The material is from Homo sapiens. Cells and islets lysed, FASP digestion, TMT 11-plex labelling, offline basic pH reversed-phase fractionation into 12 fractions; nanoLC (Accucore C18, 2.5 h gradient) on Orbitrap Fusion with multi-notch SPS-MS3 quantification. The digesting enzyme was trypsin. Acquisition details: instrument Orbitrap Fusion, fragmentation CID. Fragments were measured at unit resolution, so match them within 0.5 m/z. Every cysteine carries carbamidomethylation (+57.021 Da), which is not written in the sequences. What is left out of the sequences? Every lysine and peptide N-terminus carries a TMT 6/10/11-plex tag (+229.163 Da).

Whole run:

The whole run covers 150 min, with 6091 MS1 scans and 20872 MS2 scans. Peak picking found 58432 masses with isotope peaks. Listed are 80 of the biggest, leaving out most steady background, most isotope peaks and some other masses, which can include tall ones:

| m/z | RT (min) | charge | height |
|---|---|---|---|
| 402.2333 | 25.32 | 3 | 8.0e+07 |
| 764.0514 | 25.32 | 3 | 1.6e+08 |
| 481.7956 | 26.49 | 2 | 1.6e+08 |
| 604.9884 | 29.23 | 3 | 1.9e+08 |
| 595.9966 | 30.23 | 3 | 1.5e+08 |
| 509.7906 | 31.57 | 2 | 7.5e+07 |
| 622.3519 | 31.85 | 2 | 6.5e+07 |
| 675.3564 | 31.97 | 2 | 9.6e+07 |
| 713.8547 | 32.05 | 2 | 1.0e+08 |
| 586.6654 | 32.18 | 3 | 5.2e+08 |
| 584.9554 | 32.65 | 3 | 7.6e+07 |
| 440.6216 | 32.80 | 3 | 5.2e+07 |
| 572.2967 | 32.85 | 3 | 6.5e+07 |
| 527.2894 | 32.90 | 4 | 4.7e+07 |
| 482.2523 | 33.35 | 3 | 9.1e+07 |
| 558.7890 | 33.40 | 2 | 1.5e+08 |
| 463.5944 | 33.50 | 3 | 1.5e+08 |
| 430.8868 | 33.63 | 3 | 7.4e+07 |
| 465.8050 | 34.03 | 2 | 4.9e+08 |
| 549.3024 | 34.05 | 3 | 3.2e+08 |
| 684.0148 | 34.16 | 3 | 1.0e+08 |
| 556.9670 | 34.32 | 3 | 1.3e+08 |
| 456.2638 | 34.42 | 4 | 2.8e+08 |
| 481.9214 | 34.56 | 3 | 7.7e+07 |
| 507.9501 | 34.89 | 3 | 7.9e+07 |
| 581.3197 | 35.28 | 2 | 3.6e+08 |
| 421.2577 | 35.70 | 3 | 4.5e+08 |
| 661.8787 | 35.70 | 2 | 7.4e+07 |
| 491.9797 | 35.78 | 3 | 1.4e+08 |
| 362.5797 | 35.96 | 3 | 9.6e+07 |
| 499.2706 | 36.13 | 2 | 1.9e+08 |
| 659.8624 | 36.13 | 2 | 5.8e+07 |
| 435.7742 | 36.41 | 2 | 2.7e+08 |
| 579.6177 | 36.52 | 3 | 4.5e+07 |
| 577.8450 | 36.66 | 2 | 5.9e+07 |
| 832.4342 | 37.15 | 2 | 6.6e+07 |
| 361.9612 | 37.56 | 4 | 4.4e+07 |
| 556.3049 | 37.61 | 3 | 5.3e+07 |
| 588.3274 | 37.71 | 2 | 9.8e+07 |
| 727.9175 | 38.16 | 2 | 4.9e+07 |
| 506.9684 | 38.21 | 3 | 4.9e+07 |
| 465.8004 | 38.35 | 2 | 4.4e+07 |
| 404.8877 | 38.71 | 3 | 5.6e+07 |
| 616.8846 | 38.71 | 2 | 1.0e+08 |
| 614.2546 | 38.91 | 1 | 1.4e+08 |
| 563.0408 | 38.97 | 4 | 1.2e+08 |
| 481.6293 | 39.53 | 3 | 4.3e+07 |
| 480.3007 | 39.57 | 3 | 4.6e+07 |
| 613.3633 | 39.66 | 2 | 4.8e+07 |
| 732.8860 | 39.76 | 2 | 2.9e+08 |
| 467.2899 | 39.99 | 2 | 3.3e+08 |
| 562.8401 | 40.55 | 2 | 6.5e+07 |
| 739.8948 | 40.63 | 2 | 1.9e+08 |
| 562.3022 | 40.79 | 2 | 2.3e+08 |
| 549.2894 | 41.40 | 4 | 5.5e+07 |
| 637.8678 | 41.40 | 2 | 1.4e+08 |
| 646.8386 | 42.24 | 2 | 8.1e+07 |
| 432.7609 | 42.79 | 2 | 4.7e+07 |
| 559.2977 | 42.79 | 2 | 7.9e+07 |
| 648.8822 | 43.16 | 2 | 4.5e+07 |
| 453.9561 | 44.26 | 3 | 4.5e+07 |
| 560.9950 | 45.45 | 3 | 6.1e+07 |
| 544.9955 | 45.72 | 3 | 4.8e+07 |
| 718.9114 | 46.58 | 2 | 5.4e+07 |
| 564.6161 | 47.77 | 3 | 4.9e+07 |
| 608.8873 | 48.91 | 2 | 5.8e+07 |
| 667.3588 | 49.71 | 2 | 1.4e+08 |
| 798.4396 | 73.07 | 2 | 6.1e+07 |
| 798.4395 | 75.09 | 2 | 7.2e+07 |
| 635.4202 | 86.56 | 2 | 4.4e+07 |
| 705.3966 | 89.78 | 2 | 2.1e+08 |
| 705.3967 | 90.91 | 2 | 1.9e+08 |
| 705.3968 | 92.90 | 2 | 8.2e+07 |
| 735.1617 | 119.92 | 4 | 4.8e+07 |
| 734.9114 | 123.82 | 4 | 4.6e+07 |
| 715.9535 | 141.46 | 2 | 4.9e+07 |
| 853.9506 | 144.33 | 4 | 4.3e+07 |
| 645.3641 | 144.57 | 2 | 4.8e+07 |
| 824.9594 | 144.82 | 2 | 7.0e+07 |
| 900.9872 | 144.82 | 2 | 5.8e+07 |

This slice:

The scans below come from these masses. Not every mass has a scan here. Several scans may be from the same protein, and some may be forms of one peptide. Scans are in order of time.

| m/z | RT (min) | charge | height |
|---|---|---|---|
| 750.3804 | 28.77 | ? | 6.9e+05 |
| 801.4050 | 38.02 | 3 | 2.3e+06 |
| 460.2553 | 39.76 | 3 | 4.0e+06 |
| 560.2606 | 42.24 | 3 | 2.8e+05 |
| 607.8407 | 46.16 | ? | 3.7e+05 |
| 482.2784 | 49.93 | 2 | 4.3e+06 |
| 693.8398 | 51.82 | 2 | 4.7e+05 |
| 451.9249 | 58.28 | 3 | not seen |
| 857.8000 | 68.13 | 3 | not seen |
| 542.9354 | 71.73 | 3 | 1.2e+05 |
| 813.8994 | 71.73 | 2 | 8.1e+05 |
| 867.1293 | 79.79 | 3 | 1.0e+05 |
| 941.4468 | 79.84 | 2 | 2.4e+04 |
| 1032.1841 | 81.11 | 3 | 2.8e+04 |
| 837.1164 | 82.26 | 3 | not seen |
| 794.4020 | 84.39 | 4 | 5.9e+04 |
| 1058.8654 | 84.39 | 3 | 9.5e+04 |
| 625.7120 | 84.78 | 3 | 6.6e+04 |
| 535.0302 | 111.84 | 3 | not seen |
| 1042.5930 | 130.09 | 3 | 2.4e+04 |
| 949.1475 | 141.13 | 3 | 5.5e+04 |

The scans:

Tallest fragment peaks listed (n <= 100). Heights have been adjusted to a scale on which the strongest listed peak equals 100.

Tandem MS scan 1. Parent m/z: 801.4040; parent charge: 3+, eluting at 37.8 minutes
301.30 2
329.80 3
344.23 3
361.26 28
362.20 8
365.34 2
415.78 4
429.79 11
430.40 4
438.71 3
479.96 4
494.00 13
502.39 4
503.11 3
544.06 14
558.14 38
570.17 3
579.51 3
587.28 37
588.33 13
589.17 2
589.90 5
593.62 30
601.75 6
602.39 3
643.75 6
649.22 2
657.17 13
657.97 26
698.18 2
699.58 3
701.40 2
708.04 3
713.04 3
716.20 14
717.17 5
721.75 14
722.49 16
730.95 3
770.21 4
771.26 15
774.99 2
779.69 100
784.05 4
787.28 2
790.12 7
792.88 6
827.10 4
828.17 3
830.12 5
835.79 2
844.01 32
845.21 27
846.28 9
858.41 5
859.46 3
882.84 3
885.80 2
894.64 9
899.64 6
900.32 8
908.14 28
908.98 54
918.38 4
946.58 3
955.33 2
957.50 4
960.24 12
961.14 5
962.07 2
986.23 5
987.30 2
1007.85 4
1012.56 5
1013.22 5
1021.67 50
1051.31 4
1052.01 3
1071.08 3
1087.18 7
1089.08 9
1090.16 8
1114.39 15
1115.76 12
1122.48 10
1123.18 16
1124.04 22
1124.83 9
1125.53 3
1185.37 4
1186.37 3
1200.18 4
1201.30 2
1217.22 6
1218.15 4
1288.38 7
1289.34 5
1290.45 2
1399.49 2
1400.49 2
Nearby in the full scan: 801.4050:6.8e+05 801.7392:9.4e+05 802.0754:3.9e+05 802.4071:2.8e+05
Call: AKAEQQAQEDEEPEWR (high, 99%)
Identified fragments: 361.26 y2 +WR, 587.28 y4 +PE, 716.20 y5 +E, 960.24 y7 +DE, 1089.08 y8 +E, 1217.22 y9 +Q, 1288.38 y10 +A, 858.41 b4, 429.79 b4++, 494.00 b5++ +Q, 558.14 b6++ +Q, 593.62 b7++ +A, 657.17 b8++ +Q, 721.75 b9++ +E, 779.69 b10++ +D, 844.01 b11++ +E, 908.14 b12++ +E, 1021.67 b14++ +PE, 698.18 y5-H2O, 1114.39 b6 or b15++, 362.20 y2 13C, 588.33 y4 13C, 717.17 y5 13C, 859.46 b4 13C, 961.14 y7 13C, 1218.15 y9 13C, 1289.34 y10 13C

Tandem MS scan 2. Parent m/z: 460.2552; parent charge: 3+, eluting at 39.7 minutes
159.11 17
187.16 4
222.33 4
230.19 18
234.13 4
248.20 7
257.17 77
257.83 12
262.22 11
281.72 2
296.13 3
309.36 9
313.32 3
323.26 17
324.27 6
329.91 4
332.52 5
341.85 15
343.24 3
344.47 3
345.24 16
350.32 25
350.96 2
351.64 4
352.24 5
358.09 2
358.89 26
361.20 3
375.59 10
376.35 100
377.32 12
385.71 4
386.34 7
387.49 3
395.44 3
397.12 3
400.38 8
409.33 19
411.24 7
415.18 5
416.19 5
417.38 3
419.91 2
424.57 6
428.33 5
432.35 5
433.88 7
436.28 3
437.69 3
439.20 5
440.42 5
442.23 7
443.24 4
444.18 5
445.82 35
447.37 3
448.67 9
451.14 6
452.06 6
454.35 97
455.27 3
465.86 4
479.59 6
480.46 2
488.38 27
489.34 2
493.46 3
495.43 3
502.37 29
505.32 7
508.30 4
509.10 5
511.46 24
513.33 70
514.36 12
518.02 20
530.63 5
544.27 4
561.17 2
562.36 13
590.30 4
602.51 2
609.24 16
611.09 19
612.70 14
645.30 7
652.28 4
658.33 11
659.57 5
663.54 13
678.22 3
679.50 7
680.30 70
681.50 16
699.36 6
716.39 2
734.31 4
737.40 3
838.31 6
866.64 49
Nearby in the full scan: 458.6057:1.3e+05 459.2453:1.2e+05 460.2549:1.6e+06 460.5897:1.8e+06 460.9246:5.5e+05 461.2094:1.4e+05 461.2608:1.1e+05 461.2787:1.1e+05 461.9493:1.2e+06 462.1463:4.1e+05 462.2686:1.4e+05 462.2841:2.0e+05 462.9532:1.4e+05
Call: DTYAWHK (medium, 80%); else anything else (very low, 20%)
Identified fragments: 376.35 y1 +K, 513.33 y2 +H, 257.17 y2++, 699.36 y3 +W, 350.32 y3++, 518.02 y6++ +TYA, 345.24 b1 +D, 609.24 b3 +TY, 680.30 b4 +A, 866.64 b5 +W, 502.37 b6++ +H, 454.35 precursor-H2O+++, 159.11 imm W, 377.32 y1 13C, 514.36 y2 13C

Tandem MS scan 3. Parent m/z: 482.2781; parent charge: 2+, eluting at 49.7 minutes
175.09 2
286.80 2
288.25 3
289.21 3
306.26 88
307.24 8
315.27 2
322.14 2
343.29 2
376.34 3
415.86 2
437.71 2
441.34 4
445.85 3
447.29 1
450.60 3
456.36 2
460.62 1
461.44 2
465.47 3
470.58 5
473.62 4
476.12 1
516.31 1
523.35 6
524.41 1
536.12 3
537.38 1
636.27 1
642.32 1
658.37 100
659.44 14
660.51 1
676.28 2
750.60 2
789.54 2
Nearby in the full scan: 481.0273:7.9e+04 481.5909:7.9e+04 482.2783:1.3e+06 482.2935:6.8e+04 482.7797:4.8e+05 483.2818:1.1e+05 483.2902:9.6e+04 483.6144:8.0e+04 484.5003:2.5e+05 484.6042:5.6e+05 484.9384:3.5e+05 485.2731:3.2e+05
Call: no peptide assigned

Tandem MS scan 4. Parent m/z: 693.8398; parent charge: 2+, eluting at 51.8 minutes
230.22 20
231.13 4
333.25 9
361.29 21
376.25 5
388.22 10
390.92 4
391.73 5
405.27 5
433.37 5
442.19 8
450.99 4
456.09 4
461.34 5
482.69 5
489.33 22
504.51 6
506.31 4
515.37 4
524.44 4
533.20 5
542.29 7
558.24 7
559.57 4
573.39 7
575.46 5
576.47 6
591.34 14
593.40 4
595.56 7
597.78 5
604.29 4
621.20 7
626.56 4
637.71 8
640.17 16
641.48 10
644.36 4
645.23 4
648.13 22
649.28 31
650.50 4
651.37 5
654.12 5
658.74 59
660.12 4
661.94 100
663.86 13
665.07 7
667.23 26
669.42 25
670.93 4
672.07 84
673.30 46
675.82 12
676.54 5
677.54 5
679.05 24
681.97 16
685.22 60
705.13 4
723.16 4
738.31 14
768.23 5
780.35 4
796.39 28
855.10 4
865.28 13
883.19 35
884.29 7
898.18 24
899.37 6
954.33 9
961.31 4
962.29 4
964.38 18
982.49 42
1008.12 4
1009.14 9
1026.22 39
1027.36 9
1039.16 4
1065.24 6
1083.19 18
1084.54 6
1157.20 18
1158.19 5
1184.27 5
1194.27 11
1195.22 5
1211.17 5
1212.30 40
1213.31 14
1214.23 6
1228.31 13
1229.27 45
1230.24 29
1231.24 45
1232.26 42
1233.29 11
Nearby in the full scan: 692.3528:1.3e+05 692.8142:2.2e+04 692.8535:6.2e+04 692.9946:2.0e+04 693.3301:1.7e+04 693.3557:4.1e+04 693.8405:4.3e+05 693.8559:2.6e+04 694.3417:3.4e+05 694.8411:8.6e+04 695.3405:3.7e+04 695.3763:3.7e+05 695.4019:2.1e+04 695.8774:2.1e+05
Call: MQCFSVTER (high, 99%)
Identified fragments: 405.27 y3 +TER, 591.34 y5 +SV, 738.31 y6 +F, 898.18 y7 +C, 1026.22 y8 +Q, 361.29 b1 +M, 489.33 b2 +Q, 649.28 b3 +C, 796.39 b4 +F, 883.19 b5 +S, 982.49 b6 +V, 1083.19 b7 +T, 1212.30 b8 +E, 388.22 y3-NH3, 865.28 b5-H2O, 964.38 b6-H2O, 333.25 a1, 621.20 a3, 954.33 a6, 685.22 precursor-H2O++, 884.29 b5 13C, 899.37 y7 13C, 1027.36 y8 13C, 1213.31 b8 13C

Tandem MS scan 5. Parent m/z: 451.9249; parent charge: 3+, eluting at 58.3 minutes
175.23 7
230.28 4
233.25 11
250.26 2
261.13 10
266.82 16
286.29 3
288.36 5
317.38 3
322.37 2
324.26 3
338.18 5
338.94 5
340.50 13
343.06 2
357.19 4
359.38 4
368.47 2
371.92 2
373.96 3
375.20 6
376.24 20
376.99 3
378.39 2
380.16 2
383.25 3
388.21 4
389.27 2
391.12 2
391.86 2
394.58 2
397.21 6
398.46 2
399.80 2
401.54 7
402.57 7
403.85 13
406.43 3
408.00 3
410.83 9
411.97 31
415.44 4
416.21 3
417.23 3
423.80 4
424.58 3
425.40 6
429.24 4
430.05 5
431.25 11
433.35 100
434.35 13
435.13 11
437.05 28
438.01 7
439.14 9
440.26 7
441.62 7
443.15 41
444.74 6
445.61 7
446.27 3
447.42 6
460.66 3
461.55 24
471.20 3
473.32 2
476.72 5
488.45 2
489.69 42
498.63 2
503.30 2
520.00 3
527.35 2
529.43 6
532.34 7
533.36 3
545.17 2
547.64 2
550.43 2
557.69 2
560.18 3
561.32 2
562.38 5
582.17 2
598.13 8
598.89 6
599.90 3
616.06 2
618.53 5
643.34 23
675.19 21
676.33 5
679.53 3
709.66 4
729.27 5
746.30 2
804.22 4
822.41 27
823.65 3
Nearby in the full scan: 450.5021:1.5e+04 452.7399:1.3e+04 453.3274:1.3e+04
Call: GCEVFVGK (high, 99%)
Identified fragments: 376.24 y1 +K, 433.35 y2 +G, 532.34 y3 +V, 266.82 y3++, 340.50 y4++ +F, 675.19 b4, 822.41 b5 +F, 411.97 b5++, 461.55 b6++ +V, 489.69 b7++ +G, 434.35 y2 13C, 676.33 b4 13C

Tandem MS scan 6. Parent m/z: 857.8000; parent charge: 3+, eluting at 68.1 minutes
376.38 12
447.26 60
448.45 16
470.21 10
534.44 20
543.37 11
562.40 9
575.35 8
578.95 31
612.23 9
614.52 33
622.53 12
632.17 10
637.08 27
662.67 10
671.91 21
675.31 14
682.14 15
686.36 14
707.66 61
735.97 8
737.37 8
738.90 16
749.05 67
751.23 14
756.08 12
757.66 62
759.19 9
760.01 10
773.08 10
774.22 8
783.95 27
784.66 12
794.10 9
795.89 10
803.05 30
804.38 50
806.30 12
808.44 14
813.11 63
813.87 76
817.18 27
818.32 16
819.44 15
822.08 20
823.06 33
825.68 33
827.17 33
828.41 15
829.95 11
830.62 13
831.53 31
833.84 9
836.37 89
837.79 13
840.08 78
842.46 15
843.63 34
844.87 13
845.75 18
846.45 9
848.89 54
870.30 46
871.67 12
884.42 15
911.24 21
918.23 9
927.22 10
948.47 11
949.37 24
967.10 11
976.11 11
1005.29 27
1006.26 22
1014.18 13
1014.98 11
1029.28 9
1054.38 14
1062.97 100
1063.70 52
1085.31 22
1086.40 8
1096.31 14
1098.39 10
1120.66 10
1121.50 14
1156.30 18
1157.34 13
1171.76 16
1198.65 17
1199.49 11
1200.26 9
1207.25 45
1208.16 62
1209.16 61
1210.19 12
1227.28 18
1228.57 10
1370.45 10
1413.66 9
Call: TYQESEEIKSNELDAK (high, 99%)
Identified fragments: 447.26 y2 +AK, 675.31 y4 +LD, 804.38 y5 +E, 918.23 y6 +N, 803.05 y10++, 578.95 y11+++ +E, 751.23 b4, 1096.31 b7 +SEE, 783.95 b9++ +IK, 827.17 b10++ +S, 884.42 b11++ +N, 1062.97 b14++ +ELD, 1098.39 b15++ +A, 949.37 b6-H2O or b12++, 1005.29 y7 or b13++, 448.45 y2 13C

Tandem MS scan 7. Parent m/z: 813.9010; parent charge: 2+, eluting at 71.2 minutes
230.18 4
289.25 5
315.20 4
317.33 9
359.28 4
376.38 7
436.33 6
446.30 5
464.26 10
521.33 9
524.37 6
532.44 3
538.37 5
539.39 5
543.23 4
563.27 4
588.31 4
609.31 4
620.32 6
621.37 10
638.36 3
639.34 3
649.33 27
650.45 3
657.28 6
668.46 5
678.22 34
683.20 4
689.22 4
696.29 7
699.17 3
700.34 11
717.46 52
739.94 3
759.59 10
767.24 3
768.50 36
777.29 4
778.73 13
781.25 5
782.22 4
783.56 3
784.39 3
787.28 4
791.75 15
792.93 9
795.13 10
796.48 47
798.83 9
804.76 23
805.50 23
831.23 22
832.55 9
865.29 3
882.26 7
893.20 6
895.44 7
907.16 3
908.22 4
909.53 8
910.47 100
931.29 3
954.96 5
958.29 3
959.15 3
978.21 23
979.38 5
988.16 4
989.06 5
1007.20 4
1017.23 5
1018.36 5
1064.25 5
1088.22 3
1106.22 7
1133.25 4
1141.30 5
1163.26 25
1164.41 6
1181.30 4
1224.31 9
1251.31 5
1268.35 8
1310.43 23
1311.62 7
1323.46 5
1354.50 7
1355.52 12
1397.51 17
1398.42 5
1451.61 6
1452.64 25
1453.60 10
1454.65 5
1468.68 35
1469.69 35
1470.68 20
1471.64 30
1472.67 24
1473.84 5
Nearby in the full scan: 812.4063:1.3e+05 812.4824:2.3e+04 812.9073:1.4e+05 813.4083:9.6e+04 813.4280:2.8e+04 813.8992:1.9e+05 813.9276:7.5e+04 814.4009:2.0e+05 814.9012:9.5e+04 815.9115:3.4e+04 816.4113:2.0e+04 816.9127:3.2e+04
Call: SFGQFNPGCVER (high, 99%)
Identified fragments: 563.27 y4, 620.32 y5 +G, 717.46 y6 +P, 831.23 y7 +N, 978.21 y8 +F, 1163.26 y10 +GQ, 1310.43 y11 +F, 317.33 b1 +S, 464.26 b2 +F, 521.33 b3 +G, 649.33 b4 +Q, 796.48 b5 +F, 910.47 b6 +N, 1224.31 b9 +PGC, 1323.46 b10 +V, 1452.64 b11 +E, 700.34 y6-NH3, 446.30 b2-H2O, 289.25 a1, 436.33 a2, 621.37 a4, 768.50 a5, 804.76 precursor-H2O++, 650.45 b4 13C, 979.38 y8 13C, 1164.41 y10 13C, 1311.62 y11 13C, 1453.60 b11 13C

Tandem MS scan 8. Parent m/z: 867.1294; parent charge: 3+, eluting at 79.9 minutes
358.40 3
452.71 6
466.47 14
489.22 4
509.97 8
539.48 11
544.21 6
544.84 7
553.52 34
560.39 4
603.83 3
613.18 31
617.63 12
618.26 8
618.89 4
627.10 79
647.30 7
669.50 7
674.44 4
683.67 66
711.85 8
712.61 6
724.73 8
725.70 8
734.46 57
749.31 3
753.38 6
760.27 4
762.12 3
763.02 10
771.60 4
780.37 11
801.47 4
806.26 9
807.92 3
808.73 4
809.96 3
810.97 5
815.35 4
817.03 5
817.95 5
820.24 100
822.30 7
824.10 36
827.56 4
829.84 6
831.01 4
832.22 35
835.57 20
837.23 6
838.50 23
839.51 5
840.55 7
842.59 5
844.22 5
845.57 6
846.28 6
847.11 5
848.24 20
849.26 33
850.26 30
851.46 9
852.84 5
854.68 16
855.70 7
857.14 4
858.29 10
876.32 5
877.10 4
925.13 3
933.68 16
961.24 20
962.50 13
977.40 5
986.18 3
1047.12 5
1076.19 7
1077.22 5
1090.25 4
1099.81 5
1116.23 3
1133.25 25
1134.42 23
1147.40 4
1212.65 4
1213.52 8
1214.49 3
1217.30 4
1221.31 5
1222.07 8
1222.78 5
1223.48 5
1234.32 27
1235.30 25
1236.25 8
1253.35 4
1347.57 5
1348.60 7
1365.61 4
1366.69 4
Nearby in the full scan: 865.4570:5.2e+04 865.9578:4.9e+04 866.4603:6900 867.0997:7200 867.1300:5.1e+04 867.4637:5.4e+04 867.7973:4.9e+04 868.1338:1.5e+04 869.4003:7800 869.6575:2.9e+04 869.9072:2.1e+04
Call: KQSESSFITGDINSSASLNR (high, 99%)
Identified fragments: 848.24 y8, 961.24 y9 +I, 1076.19 y10 +D, 1133.25 y11 +G, 1234.32 y12 +T, 617.63 y12++, 466.47 b4++, 553.52 b6++ +SS, 627.10 b7++ +F, 1365.61 b8 +I, 683.67 b8++, 820.24 b11++ +TGD, 933.68 b13++ or y18-H2O++, 1077.22 y10 13C, 1235.30 y12 13C, 1366.69 b8 13C

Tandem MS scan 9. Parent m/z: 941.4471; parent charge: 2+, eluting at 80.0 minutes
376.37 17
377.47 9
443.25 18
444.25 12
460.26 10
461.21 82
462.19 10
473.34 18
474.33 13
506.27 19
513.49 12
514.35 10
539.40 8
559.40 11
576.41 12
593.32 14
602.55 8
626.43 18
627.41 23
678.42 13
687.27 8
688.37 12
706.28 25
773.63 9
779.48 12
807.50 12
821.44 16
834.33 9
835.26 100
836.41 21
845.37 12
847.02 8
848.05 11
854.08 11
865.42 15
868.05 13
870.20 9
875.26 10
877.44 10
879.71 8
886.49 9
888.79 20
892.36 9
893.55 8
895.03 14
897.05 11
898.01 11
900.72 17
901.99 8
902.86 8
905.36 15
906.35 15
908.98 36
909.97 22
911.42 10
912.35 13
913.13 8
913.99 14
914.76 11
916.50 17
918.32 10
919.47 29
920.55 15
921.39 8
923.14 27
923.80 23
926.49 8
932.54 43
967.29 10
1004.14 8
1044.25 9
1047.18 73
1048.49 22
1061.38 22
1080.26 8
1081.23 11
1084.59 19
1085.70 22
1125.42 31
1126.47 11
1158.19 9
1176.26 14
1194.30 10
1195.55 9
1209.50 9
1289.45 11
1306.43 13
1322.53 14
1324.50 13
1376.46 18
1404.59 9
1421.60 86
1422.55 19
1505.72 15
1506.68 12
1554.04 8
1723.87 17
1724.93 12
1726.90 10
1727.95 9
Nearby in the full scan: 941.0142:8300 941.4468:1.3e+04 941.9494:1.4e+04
Call: FESLEPEMNN[+0.9840]QASR (high, 99%)
Identified fragments: 461.21 y4, 821.44 y7 +MNN[+0.9840], 1047.18 y9 +PE, 1176.26 y10 +E, 1289.45 y11 +L, 1376.46 y12 +S, 1505.72 y13 +E, 506.27 b2 +FE, 593.32 b3 +S, 706.28 b4 +L, 835.26 b5 +E, 1061.38 b7 +PE, 1306.43 b9 +MN, 1421.60 b10 +N[+0.9840], 688.37 b4-H2O, 1404.59 b10-NH3, 932.54 precursor-H2O++, 462.19 y4 13C, 836.41 b5 13C, 1422.55 b10 13C, 1506.68 y13 13C

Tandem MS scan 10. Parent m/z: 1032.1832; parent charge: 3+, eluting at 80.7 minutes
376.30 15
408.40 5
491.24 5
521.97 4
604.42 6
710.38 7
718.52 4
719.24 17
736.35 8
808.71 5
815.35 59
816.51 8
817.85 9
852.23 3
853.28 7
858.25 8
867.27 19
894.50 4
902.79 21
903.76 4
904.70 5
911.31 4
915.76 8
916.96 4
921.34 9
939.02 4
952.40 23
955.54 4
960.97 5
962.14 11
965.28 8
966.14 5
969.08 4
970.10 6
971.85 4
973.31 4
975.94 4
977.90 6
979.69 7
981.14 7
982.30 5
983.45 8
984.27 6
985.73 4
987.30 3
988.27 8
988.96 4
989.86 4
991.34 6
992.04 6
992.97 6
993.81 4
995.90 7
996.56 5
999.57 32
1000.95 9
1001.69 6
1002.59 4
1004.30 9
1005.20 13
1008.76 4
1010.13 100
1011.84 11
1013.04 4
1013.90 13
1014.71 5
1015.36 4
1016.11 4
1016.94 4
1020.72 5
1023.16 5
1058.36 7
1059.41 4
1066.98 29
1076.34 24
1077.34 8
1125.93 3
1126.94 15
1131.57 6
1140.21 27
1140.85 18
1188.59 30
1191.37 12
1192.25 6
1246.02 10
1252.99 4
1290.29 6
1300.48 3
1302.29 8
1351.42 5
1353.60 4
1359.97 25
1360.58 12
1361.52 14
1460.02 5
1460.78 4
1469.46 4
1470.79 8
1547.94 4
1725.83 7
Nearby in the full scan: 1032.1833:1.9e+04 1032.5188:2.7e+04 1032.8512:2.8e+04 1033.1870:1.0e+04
Call: SSAEDRSPENTGSSVAVDNFPQVDK (high, 99%)
Identified fragments: 376.30 y1 +K, 491.24 y2 +D, 815.35 y5 +PQV, 1076.34 y7 +NF, 1191.37 y8 +D, 1361.52 y10 +AV, 1188.59 y20++, 1246.02 y21++ +D, 719.24 b5, 867.27 b15++, 902.79 b16++ +A, 952.40 b17++ +V, 1010.13 b18++ +D, 1140.21 b20++ +NF, 1252.99 b22++ +PQ, 1359.97 b24++ +VD, 1000.95 b18-H2O++, 817.85 b14++ or y13++, 858.25 b6-NH3 or b15-H2O++, 962.14 b7 or y6, 1066.98 b19++ or y18++, 816.51 y5 13C, 1077.34 y7 13C, 1192.25 y8 13C

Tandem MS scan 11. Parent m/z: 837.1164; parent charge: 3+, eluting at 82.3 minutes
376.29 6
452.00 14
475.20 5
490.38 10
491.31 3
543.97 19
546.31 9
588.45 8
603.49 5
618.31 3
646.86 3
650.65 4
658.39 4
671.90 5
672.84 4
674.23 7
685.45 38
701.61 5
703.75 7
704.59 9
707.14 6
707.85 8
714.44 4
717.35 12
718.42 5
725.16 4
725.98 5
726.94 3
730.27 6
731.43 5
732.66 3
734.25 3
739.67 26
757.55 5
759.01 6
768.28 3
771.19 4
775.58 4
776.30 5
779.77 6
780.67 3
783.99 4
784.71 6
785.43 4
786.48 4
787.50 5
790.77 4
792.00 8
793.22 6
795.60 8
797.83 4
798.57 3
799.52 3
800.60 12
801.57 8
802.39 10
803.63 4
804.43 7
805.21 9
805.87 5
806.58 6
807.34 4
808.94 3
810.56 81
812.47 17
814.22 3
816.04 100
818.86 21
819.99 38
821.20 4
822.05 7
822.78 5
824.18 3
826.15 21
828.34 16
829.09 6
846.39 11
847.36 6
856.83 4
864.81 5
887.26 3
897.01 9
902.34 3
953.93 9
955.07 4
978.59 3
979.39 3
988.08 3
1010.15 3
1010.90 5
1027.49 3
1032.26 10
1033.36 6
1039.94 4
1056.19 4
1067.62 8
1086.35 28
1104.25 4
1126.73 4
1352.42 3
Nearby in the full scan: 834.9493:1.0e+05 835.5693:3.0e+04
Call: KSIDEM[+15.9949]NNAWENLNK (high, 99%)
Identified fragments: 376.29 y1 +K, 490.38 y2 +N, 717.35 y4 +NL, 846.39 y5 +E, 1032.26 y6 +W, 787.50 b3 +KSI, 452.00 b4++ +D, 897.01 b11++, 953.93 b12++ +N, 1067.62 b14++ +LN, 828.34 y5-H2O, 739.67 b9++ or y10++, 491.31 y2 13C, 718.42 y4 13C, 847.36 y5 13C, 1033.36 y6 13C

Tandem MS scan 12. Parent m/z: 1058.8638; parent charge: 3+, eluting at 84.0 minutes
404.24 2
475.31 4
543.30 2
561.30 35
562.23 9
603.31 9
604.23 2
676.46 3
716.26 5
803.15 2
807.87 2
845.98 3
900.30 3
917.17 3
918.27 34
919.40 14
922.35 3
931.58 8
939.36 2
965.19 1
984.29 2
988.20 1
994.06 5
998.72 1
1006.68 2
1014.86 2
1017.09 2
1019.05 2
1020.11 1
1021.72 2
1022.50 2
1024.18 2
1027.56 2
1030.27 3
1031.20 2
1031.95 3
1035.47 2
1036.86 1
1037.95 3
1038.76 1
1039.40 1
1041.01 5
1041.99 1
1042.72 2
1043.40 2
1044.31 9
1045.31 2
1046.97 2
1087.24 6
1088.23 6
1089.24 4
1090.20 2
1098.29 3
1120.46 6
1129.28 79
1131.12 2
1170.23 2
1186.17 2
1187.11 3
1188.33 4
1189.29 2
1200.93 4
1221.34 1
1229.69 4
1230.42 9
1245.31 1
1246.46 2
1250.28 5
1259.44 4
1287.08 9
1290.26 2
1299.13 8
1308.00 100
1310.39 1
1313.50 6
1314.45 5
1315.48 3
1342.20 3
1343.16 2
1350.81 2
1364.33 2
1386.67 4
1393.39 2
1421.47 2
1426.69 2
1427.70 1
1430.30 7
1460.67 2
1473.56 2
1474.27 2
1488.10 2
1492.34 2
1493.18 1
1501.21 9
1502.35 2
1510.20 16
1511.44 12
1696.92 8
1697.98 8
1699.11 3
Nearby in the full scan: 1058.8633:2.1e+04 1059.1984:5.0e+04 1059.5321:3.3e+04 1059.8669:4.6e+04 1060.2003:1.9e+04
Call: SSAQLSDGNVGSGATGSRPEGLAAVDIGSER (high, 99%)
Identified fragments: 561.30 y5, 917.17 y9, 1030.27 y10 +L, 1087.24 y11 +G, 1313.50 y13 +PE, 994.06 y21++, 1043.40 y22++ +V, 1230.42 y26++, 1287.08 y27++ +L, 404.24 b2 +SS, 475.31 b3 +A, 603.31 b4 +Q, 716.26 b5 +L, 918.27 b7 +SD, 1188.33 b10 +GNV, 931.58 b18++, 1044.31 b20++ +PE, 1250.28 b25++, 1308.00 b26++ +D, 1501.21 b30++, 1129.28 y24++ or b22++, 1299.13 b26-NH3++ or b26-H2O++, 562.23 y5 13C, 604.23 b4 13C, 919.40 b7 13C, 1031.20 y10 13C, 1189.29 b10 13C

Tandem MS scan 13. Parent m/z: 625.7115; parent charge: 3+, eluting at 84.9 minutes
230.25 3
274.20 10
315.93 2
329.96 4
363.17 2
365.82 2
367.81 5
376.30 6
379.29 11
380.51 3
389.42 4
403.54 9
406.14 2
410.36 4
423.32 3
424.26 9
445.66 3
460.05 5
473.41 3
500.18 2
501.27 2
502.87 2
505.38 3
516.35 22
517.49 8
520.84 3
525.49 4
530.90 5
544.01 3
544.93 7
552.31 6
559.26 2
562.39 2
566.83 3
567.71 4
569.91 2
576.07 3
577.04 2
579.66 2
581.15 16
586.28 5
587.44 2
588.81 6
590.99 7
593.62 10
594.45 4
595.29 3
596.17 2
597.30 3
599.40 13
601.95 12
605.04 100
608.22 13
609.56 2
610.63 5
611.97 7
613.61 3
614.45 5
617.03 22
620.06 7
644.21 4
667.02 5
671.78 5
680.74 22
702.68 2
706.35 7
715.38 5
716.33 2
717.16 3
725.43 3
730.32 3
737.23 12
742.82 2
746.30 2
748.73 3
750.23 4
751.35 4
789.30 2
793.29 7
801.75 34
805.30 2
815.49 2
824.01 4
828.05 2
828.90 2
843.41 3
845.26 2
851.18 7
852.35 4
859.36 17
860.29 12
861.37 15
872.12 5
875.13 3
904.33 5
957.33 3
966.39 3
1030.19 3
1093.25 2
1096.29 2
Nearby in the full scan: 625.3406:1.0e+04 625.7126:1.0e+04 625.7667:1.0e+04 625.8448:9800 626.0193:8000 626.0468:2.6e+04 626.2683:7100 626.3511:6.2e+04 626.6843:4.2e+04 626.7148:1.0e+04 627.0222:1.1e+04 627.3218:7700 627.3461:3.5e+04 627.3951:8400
Call: KAFLNQAQIEVR (high, 99%)
Identified fragments: 274.20 y2 +VR, 516.35 y4 +IE, 715.38 y6 +AQ, 843.41 y7 +Q, 403.54 b3++ +KAF, 581.15 b6++ +LNQ, 680.74 b8++ +AQ, 737.23 b9++ +I, 801.75 b10++ +E, 517.49 y4 13C, 716.33 y6 13C

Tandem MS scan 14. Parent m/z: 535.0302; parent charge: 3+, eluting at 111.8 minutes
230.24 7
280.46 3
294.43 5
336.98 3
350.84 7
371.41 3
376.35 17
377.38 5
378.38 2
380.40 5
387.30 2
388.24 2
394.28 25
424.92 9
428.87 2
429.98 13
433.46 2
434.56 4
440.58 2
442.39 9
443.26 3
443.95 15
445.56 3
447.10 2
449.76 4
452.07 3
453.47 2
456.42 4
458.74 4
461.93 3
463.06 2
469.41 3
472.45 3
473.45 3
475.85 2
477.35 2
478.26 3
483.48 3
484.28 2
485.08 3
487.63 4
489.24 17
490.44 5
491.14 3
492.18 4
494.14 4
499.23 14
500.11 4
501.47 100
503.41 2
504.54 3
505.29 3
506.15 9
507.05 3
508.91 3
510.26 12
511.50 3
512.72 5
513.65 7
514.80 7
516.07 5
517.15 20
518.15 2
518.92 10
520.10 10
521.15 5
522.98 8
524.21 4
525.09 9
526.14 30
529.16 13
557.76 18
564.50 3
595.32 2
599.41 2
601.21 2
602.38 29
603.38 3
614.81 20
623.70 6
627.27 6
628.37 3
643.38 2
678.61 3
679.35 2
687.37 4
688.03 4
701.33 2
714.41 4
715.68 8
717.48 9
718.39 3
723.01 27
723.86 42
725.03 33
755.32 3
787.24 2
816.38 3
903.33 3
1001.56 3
Call: KLSVDLIK (high, 99%)
Identified fragments: 376.35 y1 +K, 489.24 y2 +I, 602.38 y3 +L, 717.48 y4 +D, 394.28 b3++ +KLS, 443.95 b4++ +V, 1001.56 b5 +D, 501.47 b5++, 557.76 b6++ +L, 614.81 b7++ +I, 529.16 precursor-H2O+++, 377.38 y1 13C, 603.38 y3 13C, 718.39 y4 13C

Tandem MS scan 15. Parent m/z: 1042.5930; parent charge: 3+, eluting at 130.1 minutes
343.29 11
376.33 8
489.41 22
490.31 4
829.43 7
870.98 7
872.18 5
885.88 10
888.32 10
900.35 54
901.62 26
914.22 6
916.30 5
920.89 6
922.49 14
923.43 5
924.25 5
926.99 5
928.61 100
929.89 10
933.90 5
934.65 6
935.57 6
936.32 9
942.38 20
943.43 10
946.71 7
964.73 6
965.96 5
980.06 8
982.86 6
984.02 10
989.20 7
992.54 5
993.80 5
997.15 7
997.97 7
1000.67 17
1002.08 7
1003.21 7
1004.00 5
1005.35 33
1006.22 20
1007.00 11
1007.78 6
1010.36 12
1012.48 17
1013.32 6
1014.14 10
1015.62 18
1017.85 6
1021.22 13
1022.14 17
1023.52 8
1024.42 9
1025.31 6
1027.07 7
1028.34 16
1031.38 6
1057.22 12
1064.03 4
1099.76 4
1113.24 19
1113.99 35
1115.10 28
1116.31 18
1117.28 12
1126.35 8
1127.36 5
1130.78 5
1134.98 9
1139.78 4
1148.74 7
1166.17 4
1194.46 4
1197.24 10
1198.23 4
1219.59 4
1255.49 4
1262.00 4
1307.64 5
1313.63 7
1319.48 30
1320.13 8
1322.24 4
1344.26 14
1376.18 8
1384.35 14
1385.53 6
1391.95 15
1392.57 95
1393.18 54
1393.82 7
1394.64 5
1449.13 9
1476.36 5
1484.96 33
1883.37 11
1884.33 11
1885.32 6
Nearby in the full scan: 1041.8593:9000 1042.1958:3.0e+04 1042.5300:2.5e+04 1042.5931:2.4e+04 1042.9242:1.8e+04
Call: LPPTTTCQQQKEELLPAQDIK (high, 98%)
Identified fragments: 489.41 y2 +IK, 900.35 y6, 1126.35 y8 +LL, 1255.49 y9 +E, 1392.57 y20++, 928.61 y20+++, 343.29 b1 +L, 936.32 b12++, 1000.67 b13++ +E, 1057.22 b14++ +L, 1113.99 b15++ +L, 1319.48 b19++, 1134.98 y15-NH3++ or y15-H2O++, 490.31 y2 13C, 1127.36 y8 13C

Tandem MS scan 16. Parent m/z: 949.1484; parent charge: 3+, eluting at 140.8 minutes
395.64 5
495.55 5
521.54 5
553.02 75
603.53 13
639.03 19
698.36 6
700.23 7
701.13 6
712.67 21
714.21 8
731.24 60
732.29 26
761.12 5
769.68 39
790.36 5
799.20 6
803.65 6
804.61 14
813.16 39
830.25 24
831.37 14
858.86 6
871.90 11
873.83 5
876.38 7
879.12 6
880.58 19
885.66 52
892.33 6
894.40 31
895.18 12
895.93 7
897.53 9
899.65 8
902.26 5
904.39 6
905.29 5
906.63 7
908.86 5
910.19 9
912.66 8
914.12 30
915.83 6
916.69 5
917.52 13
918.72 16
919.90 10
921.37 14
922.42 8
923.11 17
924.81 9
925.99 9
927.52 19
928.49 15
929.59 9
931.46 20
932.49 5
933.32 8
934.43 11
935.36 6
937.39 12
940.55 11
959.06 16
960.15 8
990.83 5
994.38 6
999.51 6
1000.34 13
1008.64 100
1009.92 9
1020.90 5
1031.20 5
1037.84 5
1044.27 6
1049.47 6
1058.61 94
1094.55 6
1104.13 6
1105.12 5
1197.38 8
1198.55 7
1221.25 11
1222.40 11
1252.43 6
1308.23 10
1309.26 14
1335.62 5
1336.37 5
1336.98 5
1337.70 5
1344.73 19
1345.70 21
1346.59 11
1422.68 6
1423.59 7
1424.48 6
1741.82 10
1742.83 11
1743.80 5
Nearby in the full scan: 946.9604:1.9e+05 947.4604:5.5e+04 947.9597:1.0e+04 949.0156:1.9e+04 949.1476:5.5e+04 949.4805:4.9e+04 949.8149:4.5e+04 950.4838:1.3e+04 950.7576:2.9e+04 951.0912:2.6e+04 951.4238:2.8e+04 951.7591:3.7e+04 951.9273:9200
Call: LCKEDTAFNSYVEVPIGCER (high, 99%)
Identified fragments: 731.24 y6, 830.25 y7 +V, 1058.61 y9 +VE, 1221.25 y10 +Y, 1422.68 y12 +NS, 1741.82 y15 +TAF, 871.90 y15++, 553.02 b5++, 603.53 b6++ +T, 639.03 b7++ +A, 1423.59 b8 +F, 712.67 b8++, 769.68 b9++ +N, 813.16 b10++ +S, 894.40 b11++ +Y, 1008.64 b13++ +VE, 714.21 y6-NH3, 885.66 b11-H2O++, 732.29 y6 13C, 831.37 y7 13C, 1424.48 b8 13C, 1742.83 y15 13C

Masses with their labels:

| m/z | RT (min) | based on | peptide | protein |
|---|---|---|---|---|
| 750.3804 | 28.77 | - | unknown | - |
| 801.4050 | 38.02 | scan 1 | AKAEQQAQEDEEPEWR | RALBP1 |
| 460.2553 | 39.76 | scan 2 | DTYAWHK (uncertain) | - |
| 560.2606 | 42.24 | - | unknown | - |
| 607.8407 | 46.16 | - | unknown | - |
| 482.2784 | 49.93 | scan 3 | unknown | - |
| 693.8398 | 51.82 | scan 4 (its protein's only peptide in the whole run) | MQCFSVTER | GAS6 (rests on one peptide) |
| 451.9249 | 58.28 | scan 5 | GCEVFVGK | RBM47 (or a close relative) |
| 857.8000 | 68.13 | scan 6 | TYQESEEIKSNELDAK | CCDC186 |
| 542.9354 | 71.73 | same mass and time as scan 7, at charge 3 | SFGQFNPGCVER | RBM47 |
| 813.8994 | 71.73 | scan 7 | SFGQFNPGCVER | RBM47 |
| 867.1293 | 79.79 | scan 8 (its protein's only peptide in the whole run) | KQSESSFITGDINSSASLNR | ADGRL3 (rests on one peptide) |
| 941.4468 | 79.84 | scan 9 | FESLEPEMNN[+0.9840]QASR | SPTBN1 |
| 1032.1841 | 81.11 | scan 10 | SSAEDRSPENTGSSVAVDNFPQVDK | CCDC186 |
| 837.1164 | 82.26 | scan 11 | KSIDEM[+15.9949]NNAWENLNK | MACF1 |
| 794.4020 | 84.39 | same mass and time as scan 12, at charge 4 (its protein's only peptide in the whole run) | SSAQLSDGNVGSGATGSRPEGLAAVDIGSER | ZNF185 (rests on one peptide) |
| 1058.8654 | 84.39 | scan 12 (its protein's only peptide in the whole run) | SSAQLSDGNVGSGATGSRPEGLAAVDIGSER | ZNF185 (rests on one peptide) |
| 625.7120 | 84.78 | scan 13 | KAFLNQAQIEVR | DYRK1A |
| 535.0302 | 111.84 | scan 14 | KLSVDLIK | DYRK1A (or a close relative) |
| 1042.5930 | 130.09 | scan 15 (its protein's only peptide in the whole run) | LPPTTTCQQQKEELLPAQDIK | CFB (rests on one peptide) |
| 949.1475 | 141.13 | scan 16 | LCKEDTAFNSYVEVPIGCER | PLXNA4 |

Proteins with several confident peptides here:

- Scans 5 and 7: 2 peptides of RNA-binding protein 47 (RBM47, A0AV96). These scans cover residues 70-77 and 265-276 of its 593 residues. 1 of the peptides could also come from a close relative.
- Scans 6 and 10: 2 peptides of Coiled-coil domain-containing protein 186 (CCDC186, Q7Z3E2). These scans cover residues 440-455 and 734-758 of its 898 residues.
- Scans 13 and 14: 2 peptides of Dual specificity tyrosine-phosphorylation-regulated kinase 1A (DYRK1A, Q13627). These scans cover residues 95-102 and 194-205 of its 763 residues. 1 of the peptides could also come from a close relative.